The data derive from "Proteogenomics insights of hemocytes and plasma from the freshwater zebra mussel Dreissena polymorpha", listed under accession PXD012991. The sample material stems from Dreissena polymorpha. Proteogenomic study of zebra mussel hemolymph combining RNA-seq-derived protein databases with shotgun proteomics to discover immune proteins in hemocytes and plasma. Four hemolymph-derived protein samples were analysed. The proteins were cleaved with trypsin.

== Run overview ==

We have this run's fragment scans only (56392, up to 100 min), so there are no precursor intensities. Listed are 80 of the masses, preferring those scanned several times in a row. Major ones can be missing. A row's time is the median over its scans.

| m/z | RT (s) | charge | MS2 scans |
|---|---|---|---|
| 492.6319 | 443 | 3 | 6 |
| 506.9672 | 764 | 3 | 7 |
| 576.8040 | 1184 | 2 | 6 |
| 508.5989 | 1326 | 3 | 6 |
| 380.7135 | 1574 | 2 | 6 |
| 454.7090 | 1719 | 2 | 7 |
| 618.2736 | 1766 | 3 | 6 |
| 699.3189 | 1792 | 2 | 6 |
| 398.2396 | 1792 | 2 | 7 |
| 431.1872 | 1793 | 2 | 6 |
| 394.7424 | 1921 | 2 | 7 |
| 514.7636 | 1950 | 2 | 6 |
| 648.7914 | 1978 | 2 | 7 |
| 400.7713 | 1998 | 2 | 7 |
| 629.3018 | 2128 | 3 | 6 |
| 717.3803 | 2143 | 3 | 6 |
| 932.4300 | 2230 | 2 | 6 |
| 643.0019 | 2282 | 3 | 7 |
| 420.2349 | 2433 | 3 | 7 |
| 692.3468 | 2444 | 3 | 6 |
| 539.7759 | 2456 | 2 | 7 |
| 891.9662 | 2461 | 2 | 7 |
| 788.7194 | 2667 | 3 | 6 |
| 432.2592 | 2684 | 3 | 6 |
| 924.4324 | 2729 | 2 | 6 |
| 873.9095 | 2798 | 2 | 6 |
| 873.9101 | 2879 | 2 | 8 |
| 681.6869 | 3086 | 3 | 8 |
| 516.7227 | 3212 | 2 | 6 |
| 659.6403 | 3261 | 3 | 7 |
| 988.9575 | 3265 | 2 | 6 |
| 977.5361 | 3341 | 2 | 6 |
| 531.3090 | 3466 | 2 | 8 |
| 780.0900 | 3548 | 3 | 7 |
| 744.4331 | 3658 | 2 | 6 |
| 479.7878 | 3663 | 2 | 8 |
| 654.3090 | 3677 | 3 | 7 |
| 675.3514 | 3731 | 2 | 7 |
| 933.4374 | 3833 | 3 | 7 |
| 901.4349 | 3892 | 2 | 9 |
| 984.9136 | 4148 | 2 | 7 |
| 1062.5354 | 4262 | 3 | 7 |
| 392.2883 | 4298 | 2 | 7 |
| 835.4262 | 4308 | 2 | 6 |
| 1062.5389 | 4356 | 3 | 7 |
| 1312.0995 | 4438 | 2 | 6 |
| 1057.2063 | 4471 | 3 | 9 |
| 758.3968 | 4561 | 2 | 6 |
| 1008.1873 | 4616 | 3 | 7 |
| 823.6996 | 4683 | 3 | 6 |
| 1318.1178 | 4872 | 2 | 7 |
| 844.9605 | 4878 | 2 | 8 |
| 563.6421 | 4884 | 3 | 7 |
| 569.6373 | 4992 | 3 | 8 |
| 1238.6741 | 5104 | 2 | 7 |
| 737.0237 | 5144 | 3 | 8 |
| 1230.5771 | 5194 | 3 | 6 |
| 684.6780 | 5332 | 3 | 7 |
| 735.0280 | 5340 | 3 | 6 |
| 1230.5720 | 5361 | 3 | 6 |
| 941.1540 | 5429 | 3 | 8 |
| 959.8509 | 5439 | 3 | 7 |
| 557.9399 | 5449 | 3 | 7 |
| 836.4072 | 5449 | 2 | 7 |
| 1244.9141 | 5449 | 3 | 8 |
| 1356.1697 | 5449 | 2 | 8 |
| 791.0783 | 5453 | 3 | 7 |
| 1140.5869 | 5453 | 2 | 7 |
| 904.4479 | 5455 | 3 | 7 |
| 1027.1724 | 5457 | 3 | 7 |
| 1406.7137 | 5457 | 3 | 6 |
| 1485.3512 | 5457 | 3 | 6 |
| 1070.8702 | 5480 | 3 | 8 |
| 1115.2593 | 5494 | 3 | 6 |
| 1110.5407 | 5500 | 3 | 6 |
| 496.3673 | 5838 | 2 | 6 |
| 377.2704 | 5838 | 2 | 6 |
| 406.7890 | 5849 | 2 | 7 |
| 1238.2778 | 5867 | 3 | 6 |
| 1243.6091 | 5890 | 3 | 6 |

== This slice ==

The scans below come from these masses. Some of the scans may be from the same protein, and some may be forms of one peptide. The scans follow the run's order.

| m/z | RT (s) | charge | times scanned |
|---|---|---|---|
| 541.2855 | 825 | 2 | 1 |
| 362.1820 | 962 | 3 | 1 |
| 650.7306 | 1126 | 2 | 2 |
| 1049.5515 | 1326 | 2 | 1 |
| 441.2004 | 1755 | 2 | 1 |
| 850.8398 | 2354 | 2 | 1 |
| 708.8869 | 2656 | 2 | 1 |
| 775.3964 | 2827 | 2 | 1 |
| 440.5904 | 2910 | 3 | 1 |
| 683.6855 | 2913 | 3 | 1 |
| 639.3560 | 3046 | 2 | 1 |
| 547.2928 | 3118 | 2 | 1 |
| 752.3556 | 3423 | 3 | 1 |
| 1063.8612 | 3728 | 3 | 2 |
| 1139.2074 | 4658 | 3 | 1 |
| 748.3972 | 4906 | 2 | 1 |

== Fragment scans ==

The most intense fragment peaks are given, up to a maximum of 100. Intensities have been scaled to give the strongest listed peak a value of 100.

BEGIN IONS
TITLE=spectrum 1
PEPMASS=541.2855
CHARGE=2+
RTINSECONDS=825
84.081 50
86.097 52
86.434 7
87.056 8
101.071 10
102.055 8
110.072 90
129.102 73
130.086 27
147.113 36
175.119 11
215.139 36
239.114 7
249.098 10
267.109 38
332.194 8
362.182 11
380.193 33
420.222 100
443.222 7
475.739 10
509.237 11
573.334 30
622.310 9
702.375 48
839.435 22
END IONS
Identified fragments:
- 147.113: y1
- 332.194: y3
- 573.334: y5
- 702.375: y6
- 839.435: y7
- 420.222: y7++
- 380.193: b3
- 509.237: b4
- 622.310: b5
- 129.102: y1-H2O
- 130.086: y1-NH3
- 443.222: y4-NH3
- 475.739: y8-H2O++
- 362.182: b3-H2O
- 215.139: a2
- 239.114: EH-CO internal
- 249.098: EH-H2O internal
- 267.109: EH internal
- 84.081: immonium K-NH3
- 86.097: immonium L/I
- 87.056: immonium N
- 101.071: immonium Q
- 102.055: immonium E
- 110.072: immonium H
Peptide matches: {"LEHEIQNAK": "99%"}

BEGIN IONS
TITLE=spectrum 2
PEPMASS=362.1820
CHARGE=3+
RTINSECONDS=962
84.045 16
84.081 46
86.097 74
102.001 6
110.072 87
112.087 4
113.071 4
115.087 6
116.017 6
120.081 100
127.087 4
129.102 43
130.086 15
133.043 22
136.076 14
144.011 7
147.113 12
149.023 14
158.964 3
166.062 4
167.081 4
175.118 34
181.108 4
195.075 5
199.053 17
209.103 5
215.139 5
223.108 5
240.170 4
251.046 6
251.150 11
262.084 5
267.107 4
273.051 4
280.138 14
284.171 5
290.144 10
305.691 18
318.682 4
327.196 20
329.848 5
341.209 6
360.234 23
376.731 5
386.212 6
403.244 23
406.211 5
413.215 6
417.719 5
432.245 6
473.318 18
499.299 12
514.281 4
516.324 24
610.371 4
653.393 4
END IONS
Identified fragments: -
Peptide matches: no peptide assigned

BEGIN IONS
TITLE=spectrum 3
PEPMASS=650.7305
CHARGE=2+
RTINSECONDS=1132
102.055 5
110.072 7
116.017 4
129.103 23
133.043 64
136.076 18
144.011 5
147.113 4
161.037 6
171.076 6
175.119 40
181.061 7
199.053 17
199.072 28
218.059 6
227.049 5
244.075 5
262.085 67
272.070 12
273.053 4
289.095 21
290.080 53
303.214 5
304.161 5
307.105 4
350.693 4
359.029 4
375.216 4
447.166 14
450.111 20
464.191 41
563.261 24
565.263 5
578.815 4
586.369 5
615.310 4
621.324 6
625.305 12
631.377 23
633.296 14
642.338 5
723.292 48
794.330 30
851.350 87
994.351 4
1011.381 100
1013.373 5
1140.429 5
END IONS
Identified fragments:
- 175.119: y1
- 304.161: y2
- 464.191: y3
- 563.261: y4
- 723.292: y5
- 794.330: y6
- 851.350: y7
- 1011.381: y8
- 1140.429: y9
- 290.080: b2
- 450.111: b3
- 447.166: y3-NH3
- 994.351: y8-NH3
- 272.070: b2-H2O
- 133.043: a1
- 262.085: a2
- 218.059: C[+57.0215]G internal
- 289.095: C[+57.0215]GA internal
- 102.055: immonium E
Peptide matches: {"C[+57.0215]EC[+57.0215]GAC[+57.0215]VC[+57.0215]ER": "99%"}

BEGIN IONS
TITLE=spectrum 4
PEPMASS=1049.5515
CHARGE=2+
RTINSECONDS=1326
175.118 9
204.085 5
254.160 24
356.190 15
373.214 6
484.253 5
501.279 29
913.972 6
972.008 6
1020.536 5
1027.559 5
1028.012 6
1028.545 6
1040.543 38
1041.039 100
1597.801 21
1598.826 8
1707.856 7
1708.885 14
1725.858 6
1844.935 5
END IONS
Identified fragments: -
Peptide matches: unknown

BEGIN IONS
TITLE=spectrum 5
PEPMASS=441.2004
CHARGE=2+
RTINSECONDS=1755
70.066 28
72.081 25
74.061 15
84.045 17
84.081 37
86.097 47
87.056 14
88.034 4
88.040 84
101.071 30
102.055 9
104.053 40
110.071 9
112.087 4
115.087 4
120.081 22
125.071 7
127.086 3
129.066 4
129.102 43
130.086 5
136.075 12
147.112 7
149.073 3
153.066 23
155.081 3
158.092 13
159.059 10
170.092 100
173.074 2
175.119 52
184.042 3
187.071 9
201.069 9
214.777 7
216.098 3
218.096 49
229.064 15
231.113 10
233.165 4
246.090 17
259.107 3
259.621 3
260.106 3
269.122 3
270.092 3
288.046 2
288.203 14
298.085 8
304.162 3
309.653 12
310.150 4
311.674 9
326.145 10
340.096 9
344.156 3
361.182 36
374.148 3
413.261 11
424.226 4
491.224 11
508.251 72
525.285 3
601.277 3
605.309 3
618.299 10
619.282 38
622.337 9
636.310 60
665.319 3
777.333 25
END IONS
Identified fragments:
- 175.119: y1
- 304.162: y2
- 361.182: y3
- 508.251: y4
- 636.310: y5
- 246.090: b2
- 374.148: b3
- 158.092: y1-NH3
- 344.156: y3-NH3
- 491.224: y4-NH3
- 618.299: y5-H2O
- 619.282: y5-NH3
- 309.653: y5-H2O++
- 229.064: b2-NH3
- 87.056: a1
- 218.096: a2
- 187.071: GE internal
- 260.106: MQ internal
- 84.045: immonium E-H2O
- 101.071: immonium Q
- 102.055: immonium E
- 104.053: immonium M
- 112.087: immonium R-NH3
- 120.081: immonium F
Peptide matches: {"NMQFGER": "99%"}

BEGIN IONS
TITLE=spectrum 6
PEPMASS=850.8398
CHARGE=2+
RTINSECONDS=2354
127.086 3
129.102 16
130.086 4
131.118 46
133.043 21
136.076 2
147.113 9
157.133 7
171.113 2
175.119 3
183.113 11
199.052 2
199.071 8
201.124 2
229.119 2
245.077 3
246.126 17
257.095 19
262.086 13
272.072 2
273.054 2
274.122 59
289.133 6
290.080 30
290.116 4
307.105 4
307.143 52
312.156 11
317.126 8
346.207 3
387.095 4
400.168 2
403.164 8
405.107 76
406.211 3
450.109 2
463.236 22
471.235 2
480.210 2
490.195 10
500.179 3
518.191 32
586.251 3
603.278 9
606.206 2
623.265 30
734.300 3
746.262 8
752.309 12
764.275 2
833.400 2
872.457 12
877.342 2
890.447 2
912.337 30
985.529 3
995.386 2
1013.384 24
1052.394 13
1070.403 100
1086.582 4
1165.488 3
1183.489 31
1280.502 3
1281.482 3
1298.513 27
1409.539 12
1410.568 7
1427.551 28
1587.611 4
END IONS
Identified fragments:
- 147.113: y1
- 307.143: y2
- 406.211: y3
- 463.236: y4
- 623.265: y5
- 752.309: y6
- 912.337: y7
- 1013.384: y8
- 1070.403: y9
- 1183.489: y10
- 1298.513: y11
- 1427.551: y12
- 274.122: b2
- 403.164: b3
- 518.191: b4
- 129.102: y1-H2O
- 130.086: y1-NH3
- 289.133: y2-H2O
- 290.116: y2-NH3
- 734.300: y6-H2O
- 1052.394: y9-H2O
- 1165.488: y10-H2O
- 1280.502: y11-H2O
- 1281.482: y11-NH3
- 1409.539: y12-H2O
- 500.179: b4-H2O
- 246.126: a2
- 490.195: a4
- 171.113: LG internal
- 201.124: DL-CO internal
- 229.119: DL internal
- 245.077: ED internal
- 262.086: TC[+57.0215] internal
- 272.072: C[+57.0215]E-H2O internal
- 290.080: C[+57.0215]E internal
- 317.126: C[+57.0215]GV internal
- 387.095: C[+57.0215]ED-H2O internal
- 405.107: C[+57.0215]ED internal
- 450.109: C[+57.0215]EC[+57.0215] internal
- 133.043: immonium C(cam)
Peptide matches: {"IC[+57.0215]EDLGTC[+57.0215]EC[+57.0215]GVC[+57.0215]K": "99%"}

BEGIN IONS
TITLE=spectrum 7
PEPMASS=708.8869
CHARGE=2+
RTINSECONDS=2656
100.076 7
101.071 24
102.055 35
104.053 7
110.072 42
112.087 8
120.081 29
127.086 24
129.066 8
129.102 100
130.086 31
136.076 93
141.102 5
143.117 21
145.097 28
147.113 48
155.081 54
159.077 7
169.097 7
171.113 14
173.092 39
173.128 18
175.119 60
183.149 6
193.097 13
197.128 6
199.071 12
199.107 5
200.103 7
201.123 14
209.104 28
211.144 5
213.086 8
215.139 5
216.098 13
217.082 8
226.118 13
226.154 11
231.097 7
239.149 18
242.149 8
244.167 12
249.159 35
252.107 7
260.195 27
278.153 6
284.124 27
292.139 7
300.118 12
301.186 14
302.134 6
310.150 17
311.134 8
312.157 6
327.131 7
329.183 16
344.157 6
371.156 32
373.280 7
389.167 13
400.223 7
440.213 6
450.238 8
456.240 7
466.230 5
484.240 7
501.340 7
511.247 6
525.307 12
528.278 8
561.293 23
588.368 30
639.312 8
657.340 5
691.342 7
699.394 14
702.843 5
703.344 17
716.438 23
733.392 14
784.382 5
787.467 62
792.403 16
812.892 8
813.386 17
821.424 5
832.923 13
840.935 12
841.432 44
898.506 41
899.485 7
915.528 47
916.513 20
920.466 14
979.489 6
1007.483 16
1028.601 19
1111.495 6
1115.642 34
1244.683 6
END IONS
Identified fragments:
- 147.113: y1
- 260.195: y2
- 373.280: y3
- 501.340: y4
- 588.368: y5
- 716.438: y6
- 787.467: y7
- 915.528: y8
- 1028.601: y9
- 1115.642: y10
- 1244.683: y11
- 173.092: b2
- 302.134: b3
- 389.167: b4
- 129.102: y1-H2O
- 130.086: y1-NH3
- 699.394: y6-NH3
- 898.506: y8-NH3
- 155.081: b2-H2O
- 284.124: b3-H2O
- 371.156: b4-H2O
- 484.240: b5-H2O
- 145.097: a2
- 329.183: SLQ internal
- 344.157: QSQ internal
- 101.071: immonium Q
- 102.055: immonium E
Peptide matches: {"ATESLQAQSQILK": "99%"}

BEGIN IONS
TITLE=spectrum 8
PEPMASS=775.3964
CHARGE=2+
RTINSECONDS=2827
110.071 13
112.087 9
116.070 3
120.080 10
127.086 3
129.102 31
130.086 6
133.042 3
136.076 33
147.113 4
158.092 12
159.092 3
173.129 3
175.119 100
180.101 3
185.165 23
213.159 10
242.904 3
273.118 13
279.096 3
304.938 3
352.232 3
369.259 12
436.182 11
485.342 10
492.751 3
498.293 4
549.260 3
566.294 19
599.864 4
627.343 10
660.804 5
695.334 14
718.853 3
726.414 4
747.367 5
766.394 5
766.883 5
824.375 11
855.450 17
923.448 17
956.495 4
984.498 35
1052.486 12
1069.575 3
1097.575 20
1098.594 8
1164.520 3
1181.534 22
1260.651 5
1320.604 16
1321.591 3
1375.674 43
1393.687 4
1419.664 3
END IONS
Identified fragments:
- 175.119: y1
- 566.294: y4
- 695.334: y5
- 824.375: y6
- 923.448: y7
- 1052.486: y8
- 1181.534: y9
- 718.853: y11++
- 213.159: b2
- 369.259: b3
- 627.343: b5
- 726.414: b6
- 855.450: b7
- 984.498: b8
- 492.751: b8++
- 1097.575: b9
- 1260.651: b10
- 1375.674: b11
- 158.092: y1-NH3
- 273.118: y2-NH3
- 436.182: y3-NH3
- 549.260: y4-NH3
- 1164.520: y9-NH3
- 1320.604: y10-NH3
- 660.804: y10-NH3++
- 1419.664: y11-NH3
- 352.232: b3-NH3
- 185.165: a2
- 766.394: prec-H2O++
- 766.883: prec-NH3++
- 279.096: YD internal
- 112.087: immonium R-NH3
- 136.076: immonium Y
Peptide matches: {"IVREEVEELYDR": "99%"}

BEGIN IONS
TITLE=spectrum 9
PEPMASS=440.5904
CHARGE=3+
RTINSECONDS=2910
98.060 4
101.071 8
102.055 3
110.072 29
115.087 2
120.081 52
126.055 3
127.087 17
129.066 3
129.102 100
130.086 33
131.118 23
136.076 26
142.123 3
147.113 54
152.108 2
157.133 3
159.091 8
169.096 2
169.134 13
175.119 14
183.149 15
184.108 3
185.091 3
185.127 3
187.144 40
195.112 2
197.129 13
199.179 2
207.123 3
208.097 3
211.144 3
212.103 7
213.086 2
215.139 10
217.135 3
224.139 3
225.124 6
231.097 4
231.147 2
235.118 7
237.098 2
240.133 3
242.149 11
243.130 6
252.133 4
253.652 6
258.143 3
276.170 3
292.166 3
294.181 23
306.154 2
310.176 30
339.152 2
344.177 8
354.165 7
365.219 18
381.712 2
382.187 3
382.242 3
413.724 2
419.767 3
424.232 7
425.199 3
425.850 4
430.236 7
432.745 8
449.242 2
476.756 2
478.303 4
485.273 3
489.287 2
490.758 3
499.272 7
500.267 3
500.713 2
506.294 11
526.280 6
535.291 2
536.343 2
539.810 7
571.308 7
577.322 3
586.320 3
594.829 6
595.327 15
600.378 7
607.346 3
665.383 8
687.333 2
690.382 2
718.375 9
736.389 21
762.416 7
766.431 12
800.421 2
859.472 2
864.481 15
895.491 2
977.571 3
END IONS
Identified fragments:
- 147.113: y1
- 294.181: y2
- 365.219: y3
- 478.303: y4
- 607.346: y5
- 736.389: y6
- 864.481: y7
- 432.745: y7++
- 977.571: y8
- 489.287: y8++
- 539.810: y9++
- 242.149: b2
- 129.102: y1-H2O
- 130.086: y1-NH3
- 276.170: y2-H2O
- 718.375: y6-H2O
- 424.232: y7-NH3++
- 594.829: y10-H2O++
- 595.327: y10-NH3++
- 224.139: b2-H2O
- 225.124: b2-NH3
- 101.071: immonium Q
- 102.055: immonium E
- 120.081: immonium F
Peptide matches: {"IQTLKEELAFK": "99%"}

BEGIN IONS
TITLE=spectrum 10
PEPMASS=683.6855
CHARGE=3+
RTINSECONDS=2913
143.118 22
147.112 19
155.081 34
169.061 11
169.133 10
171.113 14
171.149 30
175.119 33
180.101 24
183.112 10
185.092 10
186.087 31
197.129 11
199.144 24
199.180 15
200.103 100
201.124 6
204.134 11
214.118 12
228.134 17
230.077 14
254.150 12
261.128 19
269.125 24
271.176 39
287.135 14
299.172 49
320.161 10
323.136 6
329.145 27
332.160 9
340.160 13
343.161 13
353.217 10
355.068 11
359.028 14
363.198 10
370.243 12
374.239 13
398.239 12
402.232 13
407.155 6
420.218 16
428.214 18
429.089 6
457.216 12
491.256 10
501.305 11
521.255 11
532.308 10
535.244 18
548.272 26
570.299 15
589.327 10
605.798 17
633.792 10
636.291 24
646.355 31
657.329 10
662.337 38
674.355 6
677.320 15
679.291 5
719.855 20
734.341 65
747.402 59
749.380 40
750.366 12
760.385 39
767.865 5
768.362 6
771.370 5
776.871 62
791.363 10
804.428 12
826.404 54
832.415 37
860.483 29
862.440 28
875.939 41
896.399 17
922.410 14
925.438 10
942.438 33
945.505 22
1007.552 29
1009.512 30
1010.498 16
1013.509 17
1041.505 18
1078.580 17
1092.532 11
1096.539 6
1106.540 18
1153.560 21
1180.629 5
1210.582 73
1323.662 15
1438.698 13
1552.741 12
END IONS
Identified fragments:
- 175.119: y1
- 363.198: y3
- 491.256: y4
- 548.272: y5
- 677.320: y6
- 734.341: y7
- 862.440: y8
- 1009.512: y9
- 1096.539: y10
- 1153.560: y11
- 1210.582: y12
- 605.798: y12++
- 1323.662: y13
- 662.337: y13++
- 1438.698: y14
- 719.855: y14++
- 1552.741: y15
- 776.871: y15++
- 826.404: y16++
- 875.939: y17++
- 200.103: b3
- 299.172: b4
- 398.239: b5
- 767.865: y15-H2O++
- 768.362: y15-NH3++
- 271.176: a4
- 370.243: a5
- 228.134: LGG internal
- 329.145: VND internal
- 343.161: NDL internal
- 428.214: VVND internal
Peptide matches: {"GAAVVVNDLGGSFKGEGQSTR": "99%"}
Probable second peptide in the scan: NRADISNGNVLM[+15.9949]LTDSSAR/3 at m/z 684.01, with y4 420.218, b4 457.216, y5 535.244, b5 570.299, y6 636.291, b6 657.329, y7 749.380, b7 771.370, b9 942.438, b10 1041.505

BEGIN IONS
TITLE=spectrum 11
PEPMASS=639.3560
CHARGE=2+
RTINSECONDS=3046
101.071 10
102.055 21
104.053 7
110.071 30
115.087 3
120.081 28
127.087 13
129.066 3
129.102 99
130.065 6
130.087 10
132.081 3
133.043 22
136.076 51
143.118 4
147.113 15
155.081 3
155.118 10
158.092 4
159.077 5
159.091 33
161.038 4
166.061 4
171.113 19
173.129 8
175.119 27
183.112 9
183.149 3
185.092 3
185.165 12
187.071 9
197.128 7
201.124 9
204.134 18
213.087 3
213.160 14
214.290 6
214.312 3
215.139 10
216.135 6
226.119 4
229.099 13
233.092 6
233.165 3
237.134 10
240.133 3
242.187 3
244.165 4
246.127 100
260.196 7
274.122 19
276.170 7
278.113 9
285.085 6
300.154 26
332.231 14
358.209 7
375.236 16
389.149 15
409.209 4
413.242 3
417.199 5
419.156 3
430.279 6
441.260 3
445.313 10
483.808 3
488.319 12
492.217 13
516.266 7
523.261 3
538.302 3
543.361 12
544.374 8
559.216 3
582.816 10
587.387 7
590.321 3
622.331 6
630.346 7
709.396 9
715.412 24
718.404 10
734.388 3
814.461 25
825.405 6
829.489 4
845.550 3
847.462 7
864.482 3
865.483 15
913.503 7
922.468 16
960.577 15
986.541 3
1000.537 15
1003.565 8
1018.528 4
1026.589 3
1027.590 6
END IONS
Identified fragments:
- 260.196: y2
- 590.321: y5
- 718.404: y6
- 865.483: y7
- 582.816: y10++
- 171.113: b2
- 300.154: b3
- 413.242: b4
- 1018.528: b9
- 242.187: y2-H2O
- 847.462: y7-H2O
- 143.118: a2
- 630.346: prec-H2O++
- 101.071: immonium Q
- 102.055: immonium E
- 120.081: immonium F
Peptide matches: {"LGELFKDQSKL": "90%"}

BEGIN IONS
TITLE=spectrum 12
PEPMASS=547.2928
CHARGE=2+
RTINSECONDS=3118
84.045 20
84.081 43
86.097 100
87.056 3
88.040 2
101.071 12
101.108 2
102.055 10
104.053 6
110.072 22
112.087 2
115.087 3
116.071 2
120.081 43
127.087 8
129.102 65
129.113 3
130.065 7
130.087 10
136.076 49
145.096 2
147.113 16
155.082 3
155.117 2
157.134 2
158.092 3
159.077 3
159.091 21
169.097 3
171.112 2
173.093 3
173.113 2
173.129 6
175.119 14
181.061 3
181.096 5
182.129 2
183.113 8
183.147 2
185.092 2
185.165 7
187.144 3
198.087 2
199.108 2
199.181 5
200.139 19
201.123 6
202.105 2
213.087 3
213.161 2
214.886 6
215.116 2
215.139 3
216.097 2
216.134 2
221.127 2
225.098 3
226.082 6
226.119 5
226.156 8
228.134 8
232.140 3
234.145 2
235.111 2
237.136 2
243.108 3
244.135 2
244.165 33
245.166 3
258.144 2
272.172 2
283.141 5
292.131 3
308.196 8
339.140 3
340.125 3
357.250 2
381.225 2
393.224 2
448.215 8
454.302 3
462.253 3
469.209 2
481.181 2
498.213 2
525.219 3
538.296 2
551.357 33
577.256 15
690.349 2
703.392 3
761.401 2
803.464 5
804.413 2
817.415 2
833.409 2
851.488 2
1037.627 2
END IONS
Identified fragments:
- 147.113: y1
- 244.165: y2
- 357.250: y3
- 454.302: y4
- 551.357: y5
- 243.108: b2
- 129.102: y1-H2O
- 130.087: y1-NH3
- 226.156: y2-H2O
- 225.098: b2-H2O
- 226.082: b2-NH3
- 339.140: b3-H2O
- 340.125: b3-NH3
- 525.219: b4-H2O
- 101.071: a1
- 215.116: a2
- 308.196: PPL internal
- 84.045: immonium Q-NH3
- 84.081: immonium K-NH3
- 86.097: immonium L/I
- 87.056: immonium N
- 101.108: immonium K
- 159.091: immonium W
Peptide matches: {"QNNWPPLPK": "99%"}

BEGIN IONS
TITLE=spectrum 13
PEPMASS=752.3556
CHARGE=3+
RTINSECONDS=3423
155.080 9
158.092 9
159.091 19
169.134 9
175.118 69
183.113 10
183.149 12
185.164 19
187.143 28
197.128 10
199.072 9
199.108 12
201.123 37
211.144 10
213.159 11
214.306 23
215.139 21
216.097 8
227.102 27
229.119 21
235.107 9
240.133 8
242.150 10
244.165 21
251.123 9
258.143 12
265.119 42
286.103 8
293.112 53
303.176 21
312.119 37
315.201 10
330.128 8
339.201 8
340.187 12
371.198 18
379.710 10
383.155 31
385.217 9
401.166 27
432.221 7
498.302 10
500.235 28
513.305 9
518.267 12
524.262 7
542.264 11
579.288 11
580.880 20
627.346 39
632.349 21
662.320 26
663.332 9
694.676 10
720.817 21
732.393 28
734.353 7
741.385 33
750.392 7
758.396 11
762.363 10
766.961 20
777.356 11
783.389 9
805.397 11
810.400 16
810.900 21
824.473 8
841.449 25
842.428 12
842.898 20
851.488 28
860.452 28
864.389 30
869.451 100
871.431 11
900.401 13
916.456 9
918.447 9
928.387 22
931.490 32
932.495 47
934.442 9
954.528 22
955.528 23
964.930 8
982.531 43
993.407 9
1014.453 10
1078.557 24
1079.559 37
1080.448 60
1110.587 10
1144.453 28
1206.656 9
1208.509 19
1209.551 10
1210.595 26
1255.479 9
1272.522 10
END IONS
Identified fragments:
- 175.118: y1
- 303.176: y2
- 432.221: y3
- 579.288: y4
- 928.387: y7
- 1144.453: y9
- 1272.522: y10
- 385.217: b3
- 498.302: b4
- 627.346: b5
- 741.385: b6
- 371.198: b6++
- 869.451: b7
- 982.531: b8
- 1110.587: b9
- 158.092: y1-NH3
- 662.320: y5-CH4SO
- 777.356: y6-CH4SO
- 864.389: y7-CH4SO
- 1208.509: y10-CH4SO
- 1255.479: y10-NH3
- 841.449: a7
Peptide matches: {"IRDLENQLQSESDM[+15.9949]FEQR via the M+1 peak": "99%"}

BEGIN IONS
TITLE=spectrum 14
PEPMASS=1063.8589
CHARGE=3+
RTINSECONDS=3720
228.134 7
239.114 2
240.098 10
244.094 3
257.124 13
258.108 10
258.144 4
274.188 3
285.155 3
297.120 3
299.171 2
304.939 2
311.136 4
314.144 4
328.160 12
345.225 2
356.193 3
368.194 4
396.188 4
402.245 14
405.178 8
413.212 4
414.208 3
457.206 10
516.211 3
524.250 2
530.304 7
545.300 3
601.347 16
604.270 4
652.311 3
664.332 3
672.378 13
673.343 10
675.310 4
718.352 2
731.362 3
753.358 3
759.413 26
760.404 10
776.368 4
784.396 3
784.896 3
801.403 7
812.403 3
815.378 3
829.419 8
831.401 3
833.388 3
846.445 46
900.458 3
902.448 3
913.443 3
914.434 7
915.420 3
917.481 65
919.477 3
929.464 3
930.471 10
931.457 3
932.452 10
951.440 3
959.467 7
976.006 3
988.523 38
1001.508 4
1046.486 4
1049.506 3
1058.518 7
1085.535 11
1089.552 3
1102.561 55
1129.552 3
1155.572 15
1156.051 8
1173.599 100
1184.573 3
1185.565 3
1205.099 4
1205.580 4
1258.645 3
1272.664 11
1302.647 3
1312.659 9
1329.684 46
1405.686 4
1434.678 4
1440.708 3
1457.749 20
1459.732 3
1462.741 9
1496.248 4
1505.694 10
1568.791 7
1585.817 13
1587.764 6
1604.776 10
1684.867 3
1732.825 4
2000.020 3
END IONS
Identified fragments:
- 274.188: y2
- 345.225: y3
- 402.245: y4
- 530.304: y5
- 601.347: y6
- 672.378: y7
- 759.413: y8
- 846.445: y9
- 917.481: y10
- 988.523: y11
- 1102.561: y12
- 1173.599: y13
- 1272.664: y14
- 1329.684: y15
- 1457.749: y16
- 1585.817: y17
- 1684.867: y18
- 1129.552: y23++
- 328.160: b3
- 457.206: b4
- 604.270: b5
- 675.310: b6
- 776.368: b7
- 833.388: b8
- 932.452: b9
- 1434.678: b13
- 1505.694: b14
- 753.358: b14++
- 1604.776: b15
- 1732.825: b16
- 959.467: b18++
- 829.419: y9-NH3
- 900.458: y10-NH3
- 1085.535: y12-NH3
- 1155.572: y13-H2O
- 1312.659: y15-NH3
- 1440.708: y16-NH3
- 1568.791: y17-NH3
- 784.396: y17-H2O++
- 784.896: y17-NH3++
- 311.136: b3-NH3
- 815.378: b8-H2O
- 914.434: b9-H2O
- 915.420: b9-NH3
- 1587.764: b15-NH3
- 228.134: VQ internal
- 240.098: QE-H2O internal
- 244.094: NE internal
- 257.124: QQ internal
- 258.108: QE internal
- 258.144: TGV internal
- 285.155: QGV internal
- 299.171: AVQ internal
- 314.144: QQG internal
- 356.193: VQQ internal
- 405.178: QEF internal
- 413.212: VQQG internal
Peptide matches: {"AQQEFATGVMKNEAVQQGVANAASSAAQGAVR": "99%"}

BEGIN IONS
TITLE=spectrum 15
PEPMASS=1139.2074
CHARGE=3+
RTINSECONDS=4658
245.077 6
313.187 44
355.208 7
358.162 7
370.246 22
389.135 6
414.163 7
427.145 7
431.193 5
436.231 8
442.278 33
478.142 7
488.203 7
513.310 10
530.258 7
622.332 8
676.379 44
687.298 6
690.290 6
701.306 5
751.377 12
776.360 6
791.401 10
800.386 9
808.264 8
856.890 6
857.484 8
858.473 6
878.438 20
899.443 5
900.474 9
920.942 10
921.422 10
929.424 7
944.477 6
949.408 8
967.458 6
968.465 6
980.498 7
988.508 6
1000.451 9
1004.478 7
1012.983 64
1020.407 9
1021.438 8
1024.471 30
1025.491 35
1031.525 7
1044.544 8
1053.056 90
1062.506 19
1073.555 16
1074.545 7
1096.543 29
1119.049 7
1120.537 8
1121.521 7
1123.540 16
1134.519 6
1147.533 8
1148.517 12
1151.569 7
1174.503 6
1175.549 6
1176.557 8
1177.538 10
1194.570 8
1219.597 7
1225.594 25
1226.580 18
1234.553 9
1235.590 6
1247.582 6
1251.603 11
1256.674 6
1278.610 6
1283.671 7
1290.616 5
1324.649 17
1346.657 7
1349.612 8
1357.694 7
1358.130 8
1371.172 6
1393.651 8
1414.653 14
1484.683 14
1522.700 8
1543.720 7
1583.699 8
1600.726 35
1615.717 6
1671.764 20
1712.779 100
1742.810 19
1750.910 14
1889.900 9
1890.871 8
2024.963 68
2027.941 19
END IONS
Identified fragments: -
Peptide matches: no peptide assigned

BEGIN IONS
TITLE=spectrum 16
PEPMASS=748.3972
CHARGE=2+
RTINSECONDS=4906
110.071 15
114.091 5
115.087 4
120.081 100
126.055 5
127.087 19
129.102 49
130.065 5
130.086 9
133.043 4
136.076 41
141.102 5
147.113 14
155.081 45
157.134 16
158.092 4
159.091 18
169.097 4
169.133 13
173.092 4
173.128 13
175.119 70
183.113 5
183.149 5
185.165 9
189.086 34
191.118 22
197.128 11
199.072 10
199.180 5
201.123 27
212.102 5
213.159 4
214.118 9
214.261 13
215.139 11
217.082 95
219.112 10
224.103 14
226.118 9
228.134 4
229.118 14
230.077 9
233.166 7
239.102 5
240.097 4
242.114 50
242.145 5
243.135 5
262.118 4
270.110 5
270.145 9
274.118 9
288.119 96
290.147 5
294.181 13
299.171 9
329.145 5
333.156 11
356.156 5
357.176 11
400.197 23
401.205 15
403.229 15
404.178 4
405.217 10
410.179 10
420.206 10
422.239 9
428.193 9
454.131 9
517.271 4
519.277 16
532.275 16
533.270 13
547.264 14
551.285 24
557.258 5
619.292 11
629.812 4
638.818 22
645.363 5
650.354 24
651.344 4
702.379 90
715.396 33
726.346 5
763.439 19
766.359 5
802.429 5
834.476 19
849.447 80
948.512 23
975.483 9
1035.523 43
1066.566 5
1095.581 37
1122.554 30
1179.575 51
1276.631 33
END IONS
Identified fragments:
- 147.113: y1
- 294.181: y2
- 422.239: y3
- 551.285: y4
- 650.354: y5
- 763.439: y6
- 834.476: y7
- 948.512: y8
- 1095.581: y9
- 217.082: b2
- 288.119: b3
- 401.205: b4
- 129.102: y1-H2O
- 130.086: y1-NH3
- 405.217: y3-NH3
- 533.270: y4-H2O
- 199.072: b2-H2O
- 270.110: b3-H2O
- 189.086: a2
- 299.171: NAI internal
- 333.156: FNA internal
- 357.176: VEQ internal
- 120.081: immonium F
Peptide matches: {"SEAIFNAIVEQFK": "99%"}

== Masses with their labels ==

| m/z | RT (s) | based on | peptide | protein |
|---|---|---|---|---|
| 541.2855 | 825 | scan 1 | LEHEIQNAK | Integrin beta (A0A9D4HFH2) |
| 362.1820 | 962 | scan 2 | unknown | - |
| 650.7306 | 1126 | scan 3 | C[+57.0215]EC[+57.0215]GAC[+57.0215]VC[+57.0215]ER | Integrin beta (A0A9D4HFH2) |
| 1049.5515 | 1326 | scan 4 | unknown | - |
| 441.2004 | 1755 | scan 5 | NMQFGER | Secretory carrier-associated membrane protein (A0A9D4KBR6) |
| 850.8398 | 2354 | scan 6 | IC[+57.0215]EDLGTC[+57.0215]EC[+57.0215]GVC[+57.0215]K | Integrin beta (A0A9D4HFH2) |
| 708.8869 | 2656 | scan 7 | ATESLQAQSQILK | Phosphorylase b kinase regulatory subunit (A0A9D4FLQ6) |
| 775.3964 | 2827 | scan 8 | IVREEVEELYDR | IF rod domain-containing protein (A0A9D4QLA8) |
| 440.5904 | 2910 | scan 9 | IQTLKEELAFK | IF rod domain-containing protein (A0A9D4QLA8) |
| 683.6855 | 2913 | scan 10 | GAAVVVNDLGGSFKGEGQSTR | Peroxisomal multifunctional enzyme type 2 (A0A9D4KHP8) |
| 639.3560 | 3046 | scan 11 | LGELFKDQSKL | Peroxisomal multifunctional enzyme type 2 (A0A9D4KHP8) |
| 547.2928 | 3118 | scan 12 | QNNWPPLPK | Secretory carrier-associated membrane protein (A0A9D4KBR6) |
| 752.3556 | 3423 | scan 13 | IRDLENQLQSESDM[+15.9949]FEQR via the M+1 peak | IF rod domain-containing protein (A0A9D4QLA8) |
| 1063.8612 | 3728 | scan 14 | AQQEFATGVMKNEAVQQGVANAASSAAQGAVR | Secretory carrier-associated membrane protein (A0A9D4KBR6) |
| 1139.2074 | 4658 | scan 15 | unknown | - |
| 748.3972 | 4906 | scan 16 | SEAIFNAIVEQFK | Peroxisomal multifunctional enzyme type 2 (A0A9D4KHP8) |

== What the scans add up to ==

- Scans 1, 3 and 6: 3 peptides of Integrin beta (DPMN_058426, A0A9D4HFH2). These scans cover residues 531-544, 616-625 and 761-769 of its 795 residues.
- Scans 5, 12 and 14: 3 peptides of Secretory carrier-associated membrane protein (DPMN_110234, A0A9D4KBR6). These scans cover residues 111-126 and 299-330 of its 341 residues.
- Scans 8, 9 and 13: 3 peptides of IF rod domain-containing protein (DPMN_107716, A0A9D4QLA8). These scans cover residues 214-224, 275-286 and 337-354 of its 402 residues.
- Scans 10, 11 and 16: 3 peptides of Peroxisomal multifunctional enzyme type 2 (DPMN_113046, A0A9D4KHP8). These scans cover residues 33-53, 638-650 and 740-750 of its 750 residues.